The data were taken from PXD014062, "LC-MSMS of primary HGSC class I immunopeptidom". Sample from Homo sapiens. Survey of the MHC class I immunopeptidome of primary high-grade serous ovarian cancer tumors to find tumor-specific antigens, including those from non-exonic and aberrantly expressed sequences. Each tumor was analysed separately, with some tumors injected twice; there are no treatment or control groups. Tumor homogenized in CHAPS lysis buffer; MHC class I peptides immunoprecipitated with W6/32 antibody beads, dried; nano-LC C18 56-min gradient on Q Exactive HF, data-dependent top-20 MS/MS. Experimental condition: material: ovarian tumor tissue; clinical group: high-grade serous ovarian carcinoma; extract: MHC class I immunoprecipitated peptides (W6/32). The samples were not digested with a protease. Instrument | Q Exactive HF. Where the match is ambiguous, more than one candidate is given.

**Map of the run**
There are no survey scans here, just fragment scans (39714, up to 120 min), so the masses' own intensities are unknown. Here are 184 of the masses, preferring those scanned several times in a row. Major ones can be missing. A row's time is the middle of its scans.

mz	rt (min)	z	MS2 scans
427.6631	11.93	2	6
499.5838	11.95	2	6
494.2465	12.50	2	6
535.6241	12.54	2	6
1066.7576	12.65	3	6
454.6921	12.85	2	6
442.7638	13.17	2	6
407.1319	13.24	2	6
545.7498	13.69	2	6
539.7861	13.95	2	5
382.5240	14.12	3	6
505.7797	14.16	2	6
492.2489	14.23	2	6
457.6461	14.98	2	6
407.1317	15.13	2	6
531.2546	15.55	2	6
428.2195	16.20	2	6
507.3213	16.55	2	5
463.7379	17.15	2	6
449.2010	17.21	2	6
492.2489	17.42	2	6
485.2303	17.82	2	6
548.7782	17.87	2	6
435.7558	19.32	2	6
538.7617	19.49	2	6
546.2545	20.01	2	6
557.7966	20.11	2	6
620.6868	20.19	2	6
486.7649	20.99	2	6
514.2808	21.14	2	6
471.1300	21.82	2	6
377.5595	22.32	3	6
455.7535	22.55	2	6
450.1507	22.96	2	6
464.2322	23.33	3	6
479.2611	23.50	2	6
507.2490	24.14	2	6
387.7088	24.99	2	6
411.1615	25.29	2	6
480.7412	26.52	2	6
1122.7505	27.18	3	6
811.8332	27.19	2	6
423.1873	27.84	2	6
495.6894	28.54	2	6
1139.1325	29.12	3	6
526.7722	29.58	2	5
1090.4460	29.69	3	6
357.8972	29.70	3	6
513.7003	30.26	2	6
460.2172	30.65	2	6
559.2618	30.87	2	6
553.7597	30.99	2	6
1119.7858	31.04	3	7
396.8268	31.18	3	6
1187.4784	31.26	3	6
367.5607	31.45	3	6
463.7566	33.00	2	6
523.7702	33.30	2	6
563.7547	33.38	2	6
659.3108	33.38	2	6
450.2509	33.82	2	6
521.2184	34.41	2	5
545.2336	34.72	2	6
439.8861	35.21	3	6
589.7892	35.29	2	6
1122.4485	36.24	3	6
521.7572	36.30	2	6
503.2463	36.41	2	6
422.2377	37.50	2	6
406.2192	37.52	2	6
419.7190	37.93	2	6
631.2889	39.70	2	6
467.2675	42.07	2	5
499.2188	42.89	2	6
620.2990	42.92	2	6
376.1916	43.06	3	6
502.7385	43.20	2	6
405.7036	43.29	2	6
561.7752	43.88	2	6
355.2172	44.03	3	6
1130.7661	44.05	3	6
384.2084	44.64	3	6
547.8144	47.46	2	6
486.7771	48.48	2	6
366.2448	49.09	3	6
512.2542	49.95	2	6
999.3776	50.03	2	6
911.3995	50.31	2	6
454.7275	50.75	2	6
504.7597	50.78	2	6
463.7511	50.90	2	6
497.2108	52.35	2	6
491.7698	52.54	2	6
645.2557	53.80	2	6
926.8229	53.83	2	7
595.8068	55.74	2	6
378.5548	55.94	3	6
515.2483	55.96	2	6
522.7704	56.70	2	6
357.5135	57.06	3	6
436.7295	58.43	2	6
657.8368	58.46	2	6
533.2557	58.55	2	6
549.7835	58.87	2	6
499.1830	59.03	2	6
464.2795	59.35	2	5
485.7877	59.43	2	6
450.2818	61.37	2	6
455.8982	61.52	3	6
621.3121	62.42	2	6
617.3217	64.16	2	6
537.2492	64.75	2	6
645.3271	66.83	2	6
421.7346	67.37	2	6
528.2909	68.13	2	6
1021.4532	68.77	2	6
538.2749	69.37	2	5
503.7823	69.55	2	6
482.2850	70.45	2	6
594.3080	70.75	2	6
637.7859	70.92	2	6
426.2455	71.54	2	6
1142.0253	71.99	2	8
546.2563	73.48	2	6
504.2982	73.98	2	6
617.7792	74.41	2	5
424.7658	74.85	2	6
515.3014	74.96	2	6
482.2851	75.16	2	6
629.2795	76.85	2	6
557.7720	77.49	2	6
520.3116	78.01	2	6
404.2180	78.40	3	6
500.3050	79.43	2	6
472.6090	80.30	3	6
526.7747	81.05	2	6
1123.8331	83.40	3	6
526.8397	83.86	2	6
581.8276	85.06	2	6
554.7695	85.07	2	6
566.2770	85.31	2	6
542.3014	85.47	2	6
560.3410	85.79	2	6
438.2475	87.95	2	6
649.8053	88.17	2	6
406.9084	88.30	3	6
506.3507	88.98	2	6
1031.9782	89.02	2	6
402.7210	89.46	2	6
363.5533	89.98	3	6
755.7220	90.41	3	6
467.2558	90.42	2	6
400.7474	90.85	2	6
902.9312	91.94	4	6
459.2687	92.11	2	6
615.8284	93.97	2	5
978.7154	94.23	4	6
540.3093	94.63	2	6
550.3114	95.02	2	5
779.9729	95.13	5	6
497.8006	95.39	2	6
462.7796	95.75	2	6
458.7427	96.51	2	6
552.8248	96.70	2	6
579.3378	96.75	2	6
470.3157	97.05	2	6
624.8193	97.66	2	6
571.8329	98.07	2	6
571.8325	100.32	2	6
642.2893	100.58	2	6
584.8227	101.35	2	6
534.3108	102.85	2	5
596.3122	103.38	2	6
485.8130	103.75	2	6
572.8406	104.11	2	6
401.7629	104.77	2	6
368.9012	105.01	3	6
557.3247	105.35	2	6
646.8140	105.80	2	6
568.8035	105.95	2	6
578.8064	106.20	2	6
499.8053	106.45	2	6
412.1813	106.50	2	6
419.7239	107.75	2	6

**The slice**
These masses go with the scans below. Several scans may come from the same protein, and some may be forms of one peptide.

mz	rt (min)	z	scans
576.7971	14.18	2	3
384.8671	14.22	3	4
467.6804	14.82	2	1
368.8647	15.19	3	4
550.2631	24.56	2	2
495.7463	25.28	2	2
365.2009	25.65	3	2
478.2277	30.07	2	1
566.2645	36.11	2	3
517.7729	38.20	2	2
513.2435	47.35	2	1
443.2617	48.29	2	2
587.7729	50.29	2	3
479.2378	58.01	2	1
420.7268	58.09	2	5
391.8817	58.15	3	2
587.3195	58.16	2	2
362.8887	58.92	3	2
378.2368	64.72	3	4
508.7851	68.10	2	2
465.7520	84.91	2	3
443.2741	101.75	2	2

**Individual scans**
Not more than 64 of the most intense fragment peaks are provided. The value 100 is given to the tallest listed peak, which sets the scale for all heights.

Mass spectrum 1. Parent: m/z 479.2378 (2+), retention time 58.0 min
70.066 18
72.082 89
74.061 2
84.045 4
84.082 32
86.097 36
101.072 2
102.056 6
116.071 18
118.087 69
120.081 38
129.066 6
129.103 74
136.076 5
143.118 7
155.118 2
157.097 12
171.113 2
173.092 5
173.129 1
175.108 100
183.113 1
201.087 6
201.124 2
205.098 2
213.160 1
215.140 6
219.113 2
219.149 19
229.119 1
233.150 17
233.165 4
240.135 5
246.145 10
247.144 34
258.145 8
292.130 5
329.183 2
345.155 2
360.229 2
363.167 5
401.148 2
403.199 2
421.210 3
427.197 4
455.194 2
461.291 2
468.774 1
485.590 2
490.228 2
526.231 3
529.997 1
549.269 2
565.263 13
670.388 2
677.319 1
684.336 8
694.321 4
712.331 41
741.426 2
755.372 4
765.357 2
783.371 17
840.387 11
Top hit: KEYSGFAGV (0.99)
Fragment assignments: 118.09 y1; 175.11 y2; 246.15 y3; 258.15 b2; 421.21 b3; 565.26 b5; 712.33 b6; 783.37 b7; 840.39 b8; 157.10 y2-H2O; 240.14 b2-H2O; 403.20 b3-H2O; 490.23 b4-H2O; 694.32 b6-H2O; 765.36 b7-H2O; 684.34 a6; 755.37 a7; 101.07 int(AG-CO); 129.07 int(AG); 205.10 int(GF); 219.11 int(FA); 292.13 int(SGF); 363.17 int(SGFA); 455.19 int(YSGF); 72.08 immonium V; 84.05 immonium E-H2O; 84.08 immonium K-NH3; 102.06 immonium E; 120.08 immonium F; 136.08 immonium Y

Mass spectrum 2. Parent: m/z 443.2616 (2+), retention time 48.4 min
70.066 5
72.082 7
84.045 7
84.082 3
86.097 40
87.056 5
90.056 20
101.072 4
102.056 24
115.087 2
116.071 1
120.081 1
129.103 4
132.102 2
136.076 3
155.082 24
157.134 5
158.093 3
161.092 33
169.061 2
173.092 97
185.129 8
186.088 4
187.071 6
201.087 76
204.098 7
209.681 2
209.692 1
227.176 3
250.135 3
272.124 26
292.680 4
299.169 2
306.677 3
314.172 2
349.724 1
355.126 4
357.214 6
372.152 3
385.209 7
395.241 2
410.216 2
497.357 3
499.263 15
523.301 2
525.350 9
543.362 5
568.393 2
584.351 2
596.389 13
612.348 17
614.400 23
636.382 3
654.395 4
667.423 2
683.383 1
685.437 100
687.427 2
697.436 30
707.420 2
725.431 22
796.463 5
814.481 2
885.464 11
Top hit: AEAARILAA (0.99)
Fragment assignments: 90.06 y1; 161.09 y2; 543.36 y5; 614.40 y6; 685.44 y7; 814.48 y8; 201.09 b2; 272.12 b3; 499.26 b5; 250.14 b5(2+); 612.35 b6; 306.68 b6(2+); 725.43 b7; 796.46 b8; 707.42 b7-H2O; 173.09 a2; 584.35 a6; 697.44 a7; 157.13 int(LA-CO); 185.13 int(LA); 227.18 int(IL); 84.05 immonium E-H2O; 86.10 immonium L/I; 102.06 immonium E

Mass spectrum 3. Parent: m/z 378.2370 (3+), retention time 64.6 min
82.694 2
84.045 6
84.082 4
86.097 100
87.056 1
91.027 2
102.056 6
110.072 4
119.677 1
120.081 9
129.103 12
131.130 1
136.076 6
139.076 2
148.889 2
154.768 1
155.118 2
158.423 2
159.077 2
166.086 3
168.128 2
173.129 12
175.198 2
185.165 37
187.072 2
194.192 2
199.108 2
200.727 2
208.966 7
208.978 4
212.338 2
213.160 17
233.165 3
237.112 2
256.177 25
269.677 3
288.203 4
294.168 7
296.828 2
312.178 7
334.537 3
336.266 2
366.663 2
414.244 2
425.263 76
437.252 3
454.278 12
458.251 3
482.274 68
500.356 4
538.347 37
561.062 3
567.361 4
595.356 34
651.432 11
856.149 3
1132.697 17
Top hit: RVPELLHRL (0.99)
Fragment assignments: 288.20 y2; 425.26 y3; 538.35 y4; 269.68 y4(2+); 651.43 y5; 256.18 b2; 482.27 b4; 595.36 b5; 454.28 a4; 567.36 a5; 1132.70 parent; 294.17 int(HR); 84.05 immonium E-H2O; 86.10 immonium L/I; 102.06 immonium E; 110.07 immonium H

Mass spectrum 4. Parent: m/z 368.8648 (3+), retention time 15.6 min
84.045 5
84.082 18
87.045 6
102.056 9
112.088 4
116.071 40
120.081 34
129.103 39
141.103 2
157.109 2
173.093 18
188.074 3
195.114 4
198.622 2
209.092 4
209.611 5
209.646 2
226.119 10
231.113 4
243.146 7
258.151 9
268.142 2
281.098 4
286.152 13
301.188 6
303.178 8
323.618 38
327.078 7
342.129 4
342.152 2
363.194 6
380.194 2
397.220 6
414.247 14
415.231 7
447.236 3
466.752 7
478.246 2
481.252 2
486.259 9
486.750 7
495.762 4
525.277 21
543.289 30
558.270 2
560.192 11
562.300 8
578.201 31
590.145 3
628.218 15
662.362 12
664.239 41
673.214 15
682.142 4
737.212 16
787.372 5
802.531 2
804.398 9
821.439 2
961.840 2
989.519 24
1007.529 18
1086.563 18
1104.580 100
Top hit: REKEFNKGP (0.99)
Fragment assignments: 116.07 y1; 173.09 y2; 301.19 y3; 415.23 y4; 562.30 y5; 286.15 b2; 414.25 b3; 543.29 b4; 804.40 b6; 466.75 b7(2+); 989.52 b8; 268.14 b2-H2O; 397.22 b3-NH3; 198.62 b3-H2O(2+); 525.28 b4-H2O; 787.37 b6-NH3; 486.26 b8-H2O(2+); 486.75 b8-NH3(2+); 363.19 parent-NH3(3+); 1104.58 parent; 447.24 int(FNKG); 84.05 immonium E-H2O; 84.08 immonium K-NH3; 102.06 immonium E; 112.09 immonium R-NH3; 120.08 immonium F

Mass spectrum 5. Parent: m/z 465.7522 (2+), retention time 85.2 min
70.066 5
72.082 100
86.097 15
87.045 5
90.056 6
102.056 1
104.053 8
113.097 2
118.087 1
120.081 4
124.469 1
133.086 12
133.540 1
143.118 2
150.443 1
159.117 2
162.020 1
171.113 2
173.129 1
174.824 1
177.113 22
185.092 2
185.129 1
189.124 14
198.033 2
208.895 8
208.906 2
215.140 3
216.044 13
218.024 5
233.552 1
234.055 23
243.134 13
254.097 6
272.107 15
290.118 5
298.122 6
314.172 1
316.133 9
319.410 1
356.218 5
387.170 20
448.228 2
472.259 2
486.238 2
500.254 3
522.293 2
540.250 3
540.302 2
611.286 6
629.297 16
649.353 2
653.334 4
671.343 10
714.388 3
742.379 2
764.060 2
Top hit: IELPSMAVA (0.99)
Fragment assignments: 90.06 y1; 189.12 y2; 243.13 b2; 356.22 b3; 540.30 b5; 671.34 b6; 742.38 b7; 171.11 y2-H2O; 522.29 b5-H2O; 653.33 b6-H2O; 215.14 a2; 714.39 a7; 185.09 int(PS); 272.11 int(SMA-H2O); 290.12 int(SMA); 298.12 int(PSM-H2O); 316.13 int(PSM); 387.17 int(PSMA); 486.24 int(PSMAV); 70.07 immonium P; 72.08 immonium V; 86.10 immonium L/I; 102.06 immonium E; 104.05 immonium M

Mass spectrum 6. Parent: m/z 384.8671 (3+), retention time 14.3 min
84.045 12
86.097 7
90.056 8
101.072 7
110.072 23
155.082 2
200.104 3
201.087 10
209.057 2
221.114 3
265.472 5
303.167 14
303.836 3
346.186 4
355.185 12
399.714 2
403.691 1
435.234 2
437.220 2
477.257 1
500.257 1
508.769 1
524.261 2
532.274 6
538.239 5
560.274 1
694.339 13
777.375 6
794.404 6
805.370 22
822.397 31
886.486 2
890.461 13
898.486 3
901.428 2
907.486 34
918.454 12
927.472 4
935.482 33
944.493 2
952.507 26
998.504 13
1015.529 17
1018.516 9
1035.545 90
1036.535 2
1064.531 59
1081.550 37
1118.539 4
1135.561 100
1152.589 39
Top hit: HERDRQLQA (0.99)
Fragment assignments: 90.06 y1; 886.49 y7; 1015.53 y8; 538.24 b4; 694.34 b5; 822.40 b6; 935.48 b7; 532.27 b8(2+); 200.10 y2-H2O; 201.09 y2-NH3; 435.23 y7-NH3(2+); 998.50 y8-NH3; 805.37 b6-NH3; 918.45 b7-NH3; 794.40 a6; 907.49 a7; 1152.59 parent; 84.05 immonium E-H2O; 86.10 immonium L/I; 101.07 immonium Q; 110.07 immonium H

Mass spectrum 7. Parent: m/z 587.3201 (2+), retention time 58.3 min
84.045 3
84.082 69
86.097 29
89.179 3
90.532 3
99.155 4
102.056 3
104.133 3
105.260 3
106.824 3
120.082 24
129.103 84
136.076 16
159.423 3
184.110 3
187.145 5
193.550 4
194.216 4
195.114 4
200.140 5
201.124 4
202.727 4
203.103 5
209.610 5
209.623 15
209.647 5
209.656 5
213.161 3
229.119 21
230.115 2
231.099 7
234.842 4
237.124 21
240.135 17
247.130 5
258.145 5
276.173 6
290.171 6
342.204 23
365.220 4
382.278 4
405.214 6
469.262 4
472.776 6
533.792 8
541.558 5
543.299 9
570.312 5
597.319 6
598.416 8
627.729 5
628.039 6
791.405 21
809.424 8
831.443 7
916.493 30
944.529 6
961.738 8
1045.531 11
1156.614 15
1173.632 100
Top hit: KEFEKFKFA (0.99)
Fragment assignments: 237.12 y2; 365.22 y3; 916.49 y7; 1045.53 y8; 258.15 b2; 405.21 b3; 809.42 b6; 469.26 b7(2+); 240.14 b2-H2O; 791.41 b6-H2O; 533.79 b8-H2O(2+); 1173.63 parent; 84.05 immonium E-H2O; 84.08 immonium K-NH3; 102.06 immonium E; 120.08 immonium F

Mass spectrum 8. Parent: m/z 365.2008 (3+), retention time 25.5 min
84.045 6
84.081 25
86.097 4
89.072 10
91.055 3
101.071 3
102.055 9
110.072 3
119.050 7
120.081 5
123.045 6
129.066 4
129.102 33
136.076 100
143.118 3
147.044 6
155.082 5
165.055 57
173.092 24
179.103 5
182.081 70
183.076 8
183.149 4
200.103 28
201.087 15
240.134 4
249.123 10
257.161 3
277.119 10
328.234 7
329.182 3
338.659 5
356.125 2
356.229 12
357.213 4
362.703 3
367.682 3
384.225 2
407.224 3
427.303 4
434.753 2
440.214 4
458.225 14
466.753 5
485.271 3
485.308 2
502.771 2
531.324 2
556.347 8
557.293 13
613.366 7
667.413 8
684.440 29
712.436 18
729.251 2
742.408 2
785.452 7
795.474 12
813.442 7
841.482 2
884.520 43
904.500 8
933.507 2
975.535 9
Top hit: AEKEVKGAVY (0.99)
Fragment assignments: 182.08 y1; 201.09 b2; 329.18 b3; 458.23 b4; 557.29 b5; 742.41 b7; 813.44 b8; 407.22 b8(2+); 502.77 y9-H2O(2+); 183.08 b2-H2O; 440.21 b4-H2O; 362.70 b7-H2O(2+); 173.09 a2; 785.45 a8; 257.16 int(KGA); 356.23 int(VKGA); 357.21 int(KEV); 485.31 int(KEVK); 84.05 immonium E-H2O; 84.08 immonium K-NH3; 102.06 immonium E; 136.08 immonium Y

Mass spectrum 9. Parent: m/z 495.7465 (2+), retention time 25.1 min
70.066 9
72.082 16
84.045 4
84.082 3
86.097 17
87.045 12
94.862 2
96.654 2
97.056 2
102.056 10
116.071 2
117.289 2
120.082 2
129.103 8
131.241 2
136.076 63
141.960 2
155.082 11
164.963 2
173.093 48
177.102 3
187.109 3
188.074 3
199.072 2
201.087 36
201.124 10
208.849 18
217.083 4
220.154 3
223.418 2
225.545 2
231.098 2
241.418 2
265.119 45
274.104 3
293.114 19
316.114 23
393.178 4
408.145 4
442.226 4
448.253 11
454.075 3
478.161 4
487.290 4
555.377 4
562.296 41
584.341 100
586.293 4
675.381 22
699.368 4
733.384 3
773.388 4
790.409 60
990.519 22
Top hit: AEDLNSRVS (0.98)
Fragment assignments: 448.25 y4; 562.30 y5; 675.38 y6; 790.41 y7; 201.09 b2; 316.11 b3; 187.11 y2-H2O; 773.39 y7-NH3; 173.09 a2; 72.08 immonium V; 84.05 immonium E-H2O; 86.10 immonium L/I; 102.06 immonium E

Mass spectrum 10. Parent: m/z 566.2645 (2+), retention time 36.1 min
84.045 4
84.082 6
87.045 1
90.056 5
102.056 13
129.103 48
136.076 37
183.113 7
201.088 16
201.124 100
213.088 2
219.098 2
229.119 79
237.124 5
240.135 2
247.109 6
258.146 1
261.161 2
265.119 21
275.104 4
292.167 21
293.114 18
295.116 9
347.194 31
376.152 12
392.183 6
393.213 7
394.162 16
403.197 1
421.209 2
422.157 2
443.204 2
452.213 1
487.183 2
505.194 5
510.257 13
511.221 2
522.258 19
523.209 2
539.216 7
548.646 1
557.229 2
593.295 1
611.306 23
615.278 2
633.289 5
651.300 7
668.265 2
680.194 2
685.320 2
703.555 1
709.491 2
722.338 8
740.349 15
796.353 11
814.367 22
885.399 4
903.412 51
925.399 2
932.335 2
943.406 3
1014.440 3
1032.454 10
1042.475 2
Top hit: VEYETYKEA (0.99)
Fragment assignments: 90.06 y1; 219.10 y2; 347.19 y3; 510.26 y4; 611.31 y5; 740.35 y6; 903.41 y7; 452.21 y7(2+); 1032.45 y8; 229.12 b2; 392.18 b3; 1042.48 b8; 201.09 y2-H2O; 593.30 y5-H2O; 722.34 y6-H2O; 885.40 y7-H2O; 443.20 y7-H2O(2+); 1014.44 y8-H2O; 201.12 a2; 237.12 int(TY-CO); 240.14 int(KE-H2O); 247.11 int(TY-H2O); 258.15 int(KE); 265.12 int(TY); 275.10 int(EY-H2O); 292.17 int(YK); 293.11 int(EY); 376.15 int(YET-H2O); 393.21 int(TYK); 394.16 int(YET); 403.20 int(YKE-H2O); 421.21 int(YKE); 422.16 int(EYE); 522.26 int(ETYK); 523.21 int(EYET); 557.23 int(YETY); 84.05 immonium E-H2O; 84.08 immonium K-NH3; 102.06 immonium E; 136.08 immonium Y

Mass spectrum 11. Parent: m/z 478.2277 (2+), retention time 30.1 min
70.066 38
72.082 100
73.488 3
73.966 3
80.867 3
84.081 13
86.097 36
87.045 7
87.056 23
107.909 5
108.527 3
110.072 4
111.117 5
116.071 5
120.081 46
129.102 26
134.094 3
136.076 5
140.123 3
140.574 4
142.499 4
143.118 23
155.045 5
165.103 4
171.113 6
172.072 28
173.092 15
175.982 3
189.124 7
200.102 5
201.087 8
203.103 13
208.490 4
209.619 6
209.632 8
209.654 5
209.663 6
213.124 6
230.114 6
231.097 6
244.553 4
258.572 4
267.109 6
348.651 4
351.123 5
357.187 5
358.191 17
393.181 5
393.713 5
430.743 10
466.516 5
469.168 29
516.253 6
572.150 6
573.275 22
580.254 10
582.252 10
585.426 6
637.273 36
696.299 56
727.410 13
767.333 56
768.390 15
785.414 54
Top hit: HESDINAVA (0.98)
Fragment assignments: 189.12 y2; 267.11 b2; 469.17 b4; 582.25 b5; 696.30 b6; 348.65 b6(2+); 767.33 b7; 171.11 y2-H2O; 72.08 immonium V; 86.10 immonium L/I; 87.06 immonium N; 110.07 immonium H

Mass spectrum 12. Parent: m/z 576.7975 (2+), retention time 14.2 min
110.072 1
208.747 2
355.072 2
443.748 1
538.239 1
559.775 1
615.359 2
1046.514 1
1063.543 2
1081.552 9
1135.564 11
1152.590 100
Top hit: HERDRQLQA (0.90)
Fragment assignments: 615.36 y5; 443.75 y7(2+); 538.24 b4; 1063.54 b8; 1046.51 b8-NH3; 1152.59 parent; 110.07 immonium H

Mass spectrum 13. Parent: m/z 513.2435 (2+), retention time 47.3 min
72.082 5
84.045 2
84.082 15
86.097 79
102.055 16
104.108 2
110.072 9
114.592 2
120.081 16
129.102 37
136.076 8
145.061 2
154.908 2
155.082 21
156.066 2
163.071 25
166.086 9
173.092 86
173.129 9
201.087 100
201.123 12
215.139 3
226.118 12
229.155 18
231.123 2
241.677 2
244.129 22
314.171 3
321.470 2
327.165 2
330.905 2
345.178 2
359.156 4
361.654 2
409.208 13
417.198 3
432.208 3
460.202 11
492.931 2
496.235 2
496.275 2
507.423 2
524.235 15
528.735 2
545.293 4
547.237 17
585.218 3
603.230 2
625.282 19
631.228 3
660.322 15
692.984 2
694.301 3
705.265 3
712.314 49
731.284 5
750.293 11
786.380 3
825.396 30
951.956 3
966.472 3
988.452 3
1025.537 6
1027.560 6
Top hit: AELSTDKDF (0.99)
Fragment assignments: 166.09 y1; 409.21 y3; 524.24 y4; 625.28 y5; 712.31 y6; 825.40 y7; 201.09 b2; 314.17 b3; 694.30 y6-H2O; 173.09 a2; 173.13 int(LS-CO); 201.12 int(LS); 244.13 int(DK); 327.17 int(TDK-H2O); 345.18 int(TDK); 359.16 int(DKD); 417.20 int(LSTD); 432.21 int(STDK); 460.20 int(TDKD); 84.05 immonium E-H2O; 84.08 immonium K-NH3; 86.10 immonium L/I; 102.06 immonium E; 120.08 immonium F

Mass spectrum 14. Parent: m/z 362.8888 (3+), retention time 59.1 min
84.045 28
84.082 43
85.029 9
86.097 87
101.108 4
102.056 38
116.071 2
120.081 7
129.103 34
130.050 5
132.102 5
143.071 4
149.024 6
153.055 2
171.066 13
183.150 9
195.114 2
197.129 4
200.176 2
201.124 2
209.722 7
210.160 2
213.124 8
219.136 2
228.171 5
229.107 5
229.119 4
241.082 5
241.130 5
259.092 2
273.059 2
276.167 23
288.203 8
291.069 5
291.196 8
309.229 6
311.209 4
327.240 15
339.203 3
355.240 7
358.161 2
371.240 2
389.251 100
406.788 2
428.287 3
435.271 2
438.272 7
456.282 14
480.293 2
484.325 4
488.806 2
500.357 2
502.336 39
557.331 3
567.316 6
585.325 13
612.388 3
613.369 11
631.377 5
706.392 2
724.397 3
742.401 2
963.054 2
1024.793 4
Top hit: KVVEELTRI (0.99)
Fragment assignments: 132.10 y1; 288.20 y2; 389.25 y3; 502.34 y4; 631.38 y5; 228.17 b2; 327.24 b3; 456.28 b4; 585.33 b5; 371.24 y3-H2O; 484.33 y4-H2O; 613.37 y5-H2O; 210.16 b2-H2O; 309.23 b3-H2O; 438.27 b4-H2O; 567.32 b5-H2O; 101.11 a1; 200.18 a2; 428.29 a4; 557.33 a5; 201.12 int(VE-CO); 229.12 int(VE); 241.08 int(EE-H2O); 259.09 int(EE); 358.16 int(VEE); 84.05 immonium E-H2O; 84.08 immonium K-NH3; 86.10 immonium L/I; 102.06 immonium E

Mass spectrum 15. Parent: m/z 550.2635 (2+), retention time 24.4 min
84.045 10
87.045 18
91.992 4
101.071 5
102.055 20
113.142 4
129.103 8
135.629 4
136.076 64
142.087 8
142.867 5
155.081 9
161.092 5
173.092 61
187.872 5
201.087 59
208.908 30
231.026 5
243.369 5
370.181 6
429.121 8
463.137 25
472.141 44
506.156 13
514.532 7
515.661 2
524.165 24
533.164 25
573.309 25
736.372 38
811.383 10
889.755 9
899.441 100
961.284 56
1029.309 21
Top hit: AEYYRQQAA (0.99)
Fragment assignments: 161.09 y2; 573.31 y5; 736.37 y6; 899.44 y7; 201.09 b2; 811.38 b6; 173.09 a2; 84.05 immonium E-H2O; 101.07 immonium Q; 102.06 immonium E; 136.08 immonium Y

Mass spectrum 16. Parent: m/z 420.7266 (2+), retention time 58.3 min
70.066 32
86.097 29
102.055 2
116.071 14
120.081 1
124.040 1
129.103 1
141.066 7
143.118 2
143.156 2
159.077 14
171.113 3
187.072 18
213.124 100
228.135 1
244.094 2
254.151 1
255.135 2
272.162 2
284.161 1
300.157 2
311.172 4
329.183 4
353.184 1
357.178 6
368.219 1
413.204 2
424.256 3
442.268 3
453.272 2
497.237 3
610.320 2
Top hit: GEIGIGTPP (0.85); else GEIGLGTPP (0.10); else SAIGLADPP (0.05)
Fragment assignments, taking the likeliest candidate: 116.07 y1; 213.12 y2; 187.07 b2; 300.16 b3; 357.18 b4; 353.18 y4-H2O; 610.32 b7-H2O; 159.08 a2; 272.16 a3; 329.18 a4; 143.12 int(IG-CO); 171.11 int(IG); 228.14 int(GIG); 70.07 immonium P; 86.10 immonium L/I; 102.06 immonium E

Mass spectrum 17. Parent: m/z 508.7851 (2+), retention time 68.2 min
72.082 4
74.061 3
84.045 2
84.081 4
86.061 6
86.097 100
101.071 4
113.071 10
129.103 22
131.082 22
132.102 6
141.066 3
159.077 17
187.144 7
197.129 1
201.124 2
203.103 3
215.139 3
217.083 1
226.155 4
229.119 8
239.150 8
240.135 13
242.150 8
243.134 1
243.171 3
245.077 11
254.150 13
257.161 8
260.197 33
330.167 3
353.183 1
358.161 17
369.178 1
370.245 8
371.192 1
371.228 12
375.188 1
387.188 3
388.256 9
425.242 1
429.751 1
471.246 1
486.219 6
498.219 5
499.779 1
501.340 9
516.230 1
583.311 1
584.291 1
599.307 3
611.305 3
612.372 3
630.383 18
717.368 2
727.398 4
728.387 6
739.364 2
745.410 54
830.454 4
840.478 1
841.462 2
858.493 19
Top hit: GTIDEIQKL (0.99)
Fragment assignments: 132.10 y1; 260.20 y2; 388.26 y3; 501.34 y4; 630.38 y5; 745.41 y6; 858.49 y7; 429.75 y7(2+); 159.08 b2; 387.19 b4; 516.23 b5; 243.17 y2-NH3; 370.25 y3-H2O; 371.23 y3-NH3; 612.37 y5-H2O; 727.40 y6-H2O; 728.39 y6-NH3; 840.48 y7-H2O; 841.46 y7-NH3; 141.07 b2-H2O; 254.15 b3-H2O; 369.18 b4-H2O; 498.22 b5-H2O; 611.31 b6-H2O; 739.36 b7-H2O; 131.08 a2; 499.78 parent-H2O(2+); 187.14 int(TI-CO); 197.13 int(TI-H2O); 201.12 int(ID-CO); 215.14 int(TI); 217.08 int(DE-CO); 229.12 int(ID); 242.15 int(IQ); 243.13 int(EI); 245.08 int(DE); 257.16 int(QK); 330.17 int(TID); 353.18 int(EIQ-H2O); 358.16 int(IDE); 371.19 int(EIQ); 471.25 int(IDEI); 486.22 int(DEIQ); 74.06 immonium T; 84.05 immonium E-H2O; 84.08 immonium K-NH3; 86.10 immonium L/I; 101.07 immonium Q

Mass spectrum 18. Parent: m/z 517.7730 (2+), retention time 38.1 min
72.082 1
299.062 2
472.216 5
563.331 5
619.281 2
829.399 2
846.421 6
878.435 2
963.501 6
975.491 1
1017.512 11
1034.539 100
Top hit: READFARVA (0.99)
Fragment assignments: 563.33 y5; 878.44 y8; 472.22 b4; 619.28 b5; 846.42 b7; 829.40 b7-NH3; 1034.54 parent; 72.08 immonium V

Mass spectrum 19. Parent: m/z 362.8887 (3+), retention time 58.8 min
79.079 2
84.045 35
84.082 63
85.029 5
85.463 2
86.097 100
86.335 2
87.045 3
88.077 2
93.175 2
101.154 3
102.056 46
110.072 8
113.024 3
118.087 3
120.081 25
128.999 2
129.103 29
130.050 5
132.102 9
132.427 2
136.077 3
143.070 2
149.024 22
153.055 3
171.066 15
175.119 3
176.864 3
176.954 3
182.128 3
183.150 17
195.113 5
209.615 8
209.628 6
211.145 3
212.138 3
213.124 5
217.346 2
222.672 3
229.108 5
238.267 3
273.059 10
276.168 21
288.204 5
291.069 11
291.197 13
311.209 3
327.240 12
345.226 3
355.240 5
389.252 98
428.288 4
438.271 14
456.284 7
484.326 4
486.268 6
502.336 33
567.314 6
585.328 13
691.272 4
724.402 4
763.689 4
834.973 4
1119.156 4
The same precursor as scan 14 and at about the same time. Recurring here: that scan's b3, b4, b5, y1, y2, y3 and y4.
Top hit: KVVEELTRI (0.99)
Fragment assignments: 132.10 y1; 288.20 y2; 389.25 y3; 502.34 y4; 327.24 b3; 456.28 b4; 585.33 b5; 484.33 y4-H2O; 211.15 b2-NH3; 438.27 b4-H2O; 567.31 b5-H2O; 428.29 a4; 84.05 immonium E-H2O; 84.08 immonium K-NH3; 86.10 immonium L/I; 102.06 immonium E

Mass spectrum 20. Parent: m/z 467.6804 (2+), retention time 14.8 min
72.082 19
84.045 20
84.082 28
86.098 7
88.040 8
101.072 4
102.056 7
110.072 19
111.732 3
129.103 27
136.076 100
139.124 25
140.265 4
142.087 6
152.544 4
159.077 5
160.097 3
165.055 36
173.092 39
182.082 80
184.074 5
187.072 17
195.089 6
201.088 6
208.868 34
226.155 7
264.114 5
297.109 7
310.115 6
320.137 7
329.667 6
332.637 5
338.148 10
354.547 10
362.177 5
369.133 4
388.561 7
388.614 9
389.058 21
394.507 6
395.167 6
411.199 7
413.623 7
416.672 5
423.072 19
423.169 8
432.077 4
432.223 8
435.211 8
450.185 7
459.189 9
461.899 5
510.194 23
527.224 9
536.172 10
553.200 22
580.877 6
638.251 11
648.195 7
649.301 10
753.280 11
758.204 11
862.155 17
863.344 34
Top hit: AEHGDQDY (0.99)
Fragment assignments: 182.08 y1; 297.11 y2; 201.09 b2; 338.15 b3; 395.17 b4; 510.19 b5; 638.25 b6; 753.28 b7; 320.14 b3-H2O; 173.09 a2; 310.12 int(HGD); 84.05 immonium E-H2O; 88.04 immonium D; 101.07 immonium Q; 102.06 immonium E; 110.07 immonium H; 136.08 immonium Y

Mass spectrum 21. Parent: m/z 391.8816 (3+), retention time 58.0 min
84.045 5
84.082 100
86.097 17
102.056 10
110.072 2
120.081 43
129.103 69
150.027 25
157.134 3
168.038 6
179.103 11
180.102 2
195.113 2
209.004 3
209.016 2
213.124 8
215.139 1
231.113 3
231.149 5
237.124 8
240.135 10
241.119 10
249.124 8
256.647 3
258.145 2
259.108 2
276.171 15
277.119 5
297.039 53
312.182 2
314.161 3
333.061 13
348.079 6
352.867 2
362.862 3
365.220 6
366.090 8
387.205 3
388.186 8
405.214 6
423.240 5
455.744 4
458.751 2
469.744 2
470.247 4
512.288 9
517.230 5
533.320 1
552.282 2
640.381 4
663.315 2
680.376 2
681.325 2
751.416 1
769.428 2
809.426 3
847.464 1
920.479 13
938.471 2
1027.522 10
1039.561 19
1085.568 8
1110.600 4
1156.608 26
The same neutral mass as scan 7, at another charge and at about the same time. The peaks in common include scan 7's b2, b3, b6, y2 and y3.
Top hit: KEFEKFKFA (0.99)
Fragment assignments: 237.12 y2; 365.22 y3; 512.29 y4; 256.65 y4(2+); 640.38 y5; 769.43 y6; 458.75 y7(2+); 258.15 b2; 405.21 b3; 809.43 b6; 312.18 y5-NH3(2+); 751.42 y6-H2O; 1027.52 y8-H2O; 240.14 b2-H2O; 241.12 b2-NH3; 387.21 b3-H2O; 388.19 b3-NH3; 517.23 b4-NH3; 423.24 int(FKF); 552.28 int(FEKF); 84.05 immonium E-H2O; 84.08 immonium K-NH3; 102.06 immonium E; 120.08 immonium F

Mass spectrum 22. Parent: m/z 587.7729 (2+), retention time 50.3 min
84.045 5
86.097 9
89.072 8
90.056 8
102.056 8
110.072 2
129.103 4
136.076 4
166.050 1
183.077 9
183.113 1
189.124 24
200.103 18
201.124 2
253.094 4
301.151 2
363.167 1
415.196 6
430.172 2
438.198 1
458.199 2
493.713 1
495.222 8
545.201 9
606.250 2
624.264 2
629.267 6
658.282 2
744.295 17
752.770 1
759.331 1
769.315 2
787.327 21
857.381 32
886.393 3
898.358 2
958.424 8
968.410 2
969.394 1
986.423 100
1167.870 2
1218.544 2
Top hit: AQYEHDLEVA (0.99)
Fragment assignments: 90.06 y1; 189.12 y2; 200.10 b2; 363.17 b3; 629.27 b5; 744.30 b6; 857.38 b7; 986.42 b8; 493.71 b8(2+); 183.08 b2-NH3; 968.41 b8-H2O; 969.39 b8-NH3; 958.42 a8; 253.09 int(HD); 430.17 int(YEH); 495.22 int(EHDL); 545.20 int(YEHD); 84.05 immonium E-H2O; 86.10 immonium L/I; 102.06 immonium E; 110.07 immonium H; 136.08 immonium Y

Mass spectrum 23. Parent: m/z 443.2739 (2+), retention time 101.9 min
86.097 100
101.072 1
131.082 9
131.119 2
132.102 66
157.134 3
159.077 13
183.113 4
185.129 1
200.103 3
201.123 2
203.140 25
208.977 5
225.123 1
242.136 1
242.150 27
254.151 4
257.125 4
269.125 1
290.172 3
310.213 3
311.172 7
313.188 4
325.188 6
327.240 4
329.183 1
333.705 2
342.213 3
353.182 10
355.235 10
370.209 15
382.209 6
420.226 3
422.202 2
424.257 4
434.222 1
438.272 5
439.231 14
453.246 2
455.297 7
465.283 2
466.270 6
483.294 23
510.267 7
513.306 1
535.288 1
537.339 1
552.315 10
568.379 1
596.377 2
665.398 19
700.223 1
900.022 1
Top hit: IQAGLLSAL (0.99)
Fragment assignments: 132.10 y1; 203.14 y2; 290.17 y3; 242.15 b2; 313.19 b3; 370.21 b4; 483.29 b5; 596.38 b6; 185.13 y2-H2O; 225.12 b2-NH3; 353.18 b4-NH3; 465.28 b5-H2O; 466.27 b5-NH3; 665.40 b7-H2O; 342.21 a4; 455.30 a5; 568.38 a6; 131.08 int(SA-CO); 159.08 int(SA); 183.11 int(LS-H2O); 200.10 int(QA); 201.12 int(LS); 257.13 int(QAG); 355.24 int(AGLL); 86.10 immonium L/I; 101.07 immonium Q

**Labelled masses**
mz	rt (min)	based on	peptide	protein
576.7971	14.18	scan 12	HERDRQLQA	LSP1
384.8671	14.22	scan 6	HERDRQLQA	LSP1
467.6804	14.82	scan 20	AEHGDQDY	TMBIM6
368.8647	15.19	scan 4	REKEFNKGP	DDB1
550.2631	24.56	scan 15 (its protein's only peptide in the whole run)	AEYYRQQAA	FUBP1 (or a close relative) (rests on one peptide)
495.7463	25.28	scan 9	AEDLNSRVS	TMED3
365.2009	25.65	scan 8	AEKEVKGAVY	DDB1
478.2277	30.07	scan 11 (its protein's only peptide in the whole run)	HESDINAVA	GNB2 (rests on one peptide)
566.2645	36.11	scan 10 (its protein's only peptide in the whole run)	VEYETYKEA	RBM8A (rests on one peptide)
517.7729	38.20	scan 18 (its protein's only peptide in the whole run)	READFARVA	THEM6 (rests on one peptide)
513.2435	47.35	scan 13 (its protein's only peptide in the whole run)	AELSTDKDF	CIMAP3 (rests on one peptide)
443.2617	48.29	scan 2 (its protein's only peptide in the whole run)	AEAARILAA	XPC (rests on one peptide)
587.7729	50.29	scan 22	AQYEHDLEVA	RAN
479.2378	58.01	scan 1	KEYSGFAGV	BCLAF1
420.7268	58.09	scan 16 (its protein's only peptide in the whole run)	GEIGIGTPP	CTSD (or a close relative) (rests on one peptide)
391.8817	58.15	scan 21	KEFEKFKFA	USP7
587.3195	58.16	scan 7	KEFEKFKFA	USP7
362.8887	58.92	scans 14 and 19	KVVEELTRI	DDB1
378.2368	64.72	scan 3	RVPELLHRL	PSME4
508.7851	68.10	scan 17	GTIDEIQKL	DDB1
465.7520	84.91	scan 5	IELPSMAVA	LSP1
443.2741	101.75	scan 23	IQAGLLSAL	TMBIM6

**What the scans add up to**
- Scans 4, 8, 14, 17 and 19: 4 peptides of DNA damage-binding protein 1 (DDB1, Q16531). These scans cover residues 198-206, 702-710, 862-871 and 1131-1139 of its 1140 residues.
- Scans 5, 6 and 12: 2 peptides of Lymphocyte-specific protein 1 (LSP1, P33241). These scans cover residues 38-46 and 253-261 of its 339 residues.
- Scans 20 and 23: 2 peptides of Bax inhibitor 1 (TMBIM6, P55061). These scans cover residues 54-62 and 196-203 of its 237 residues.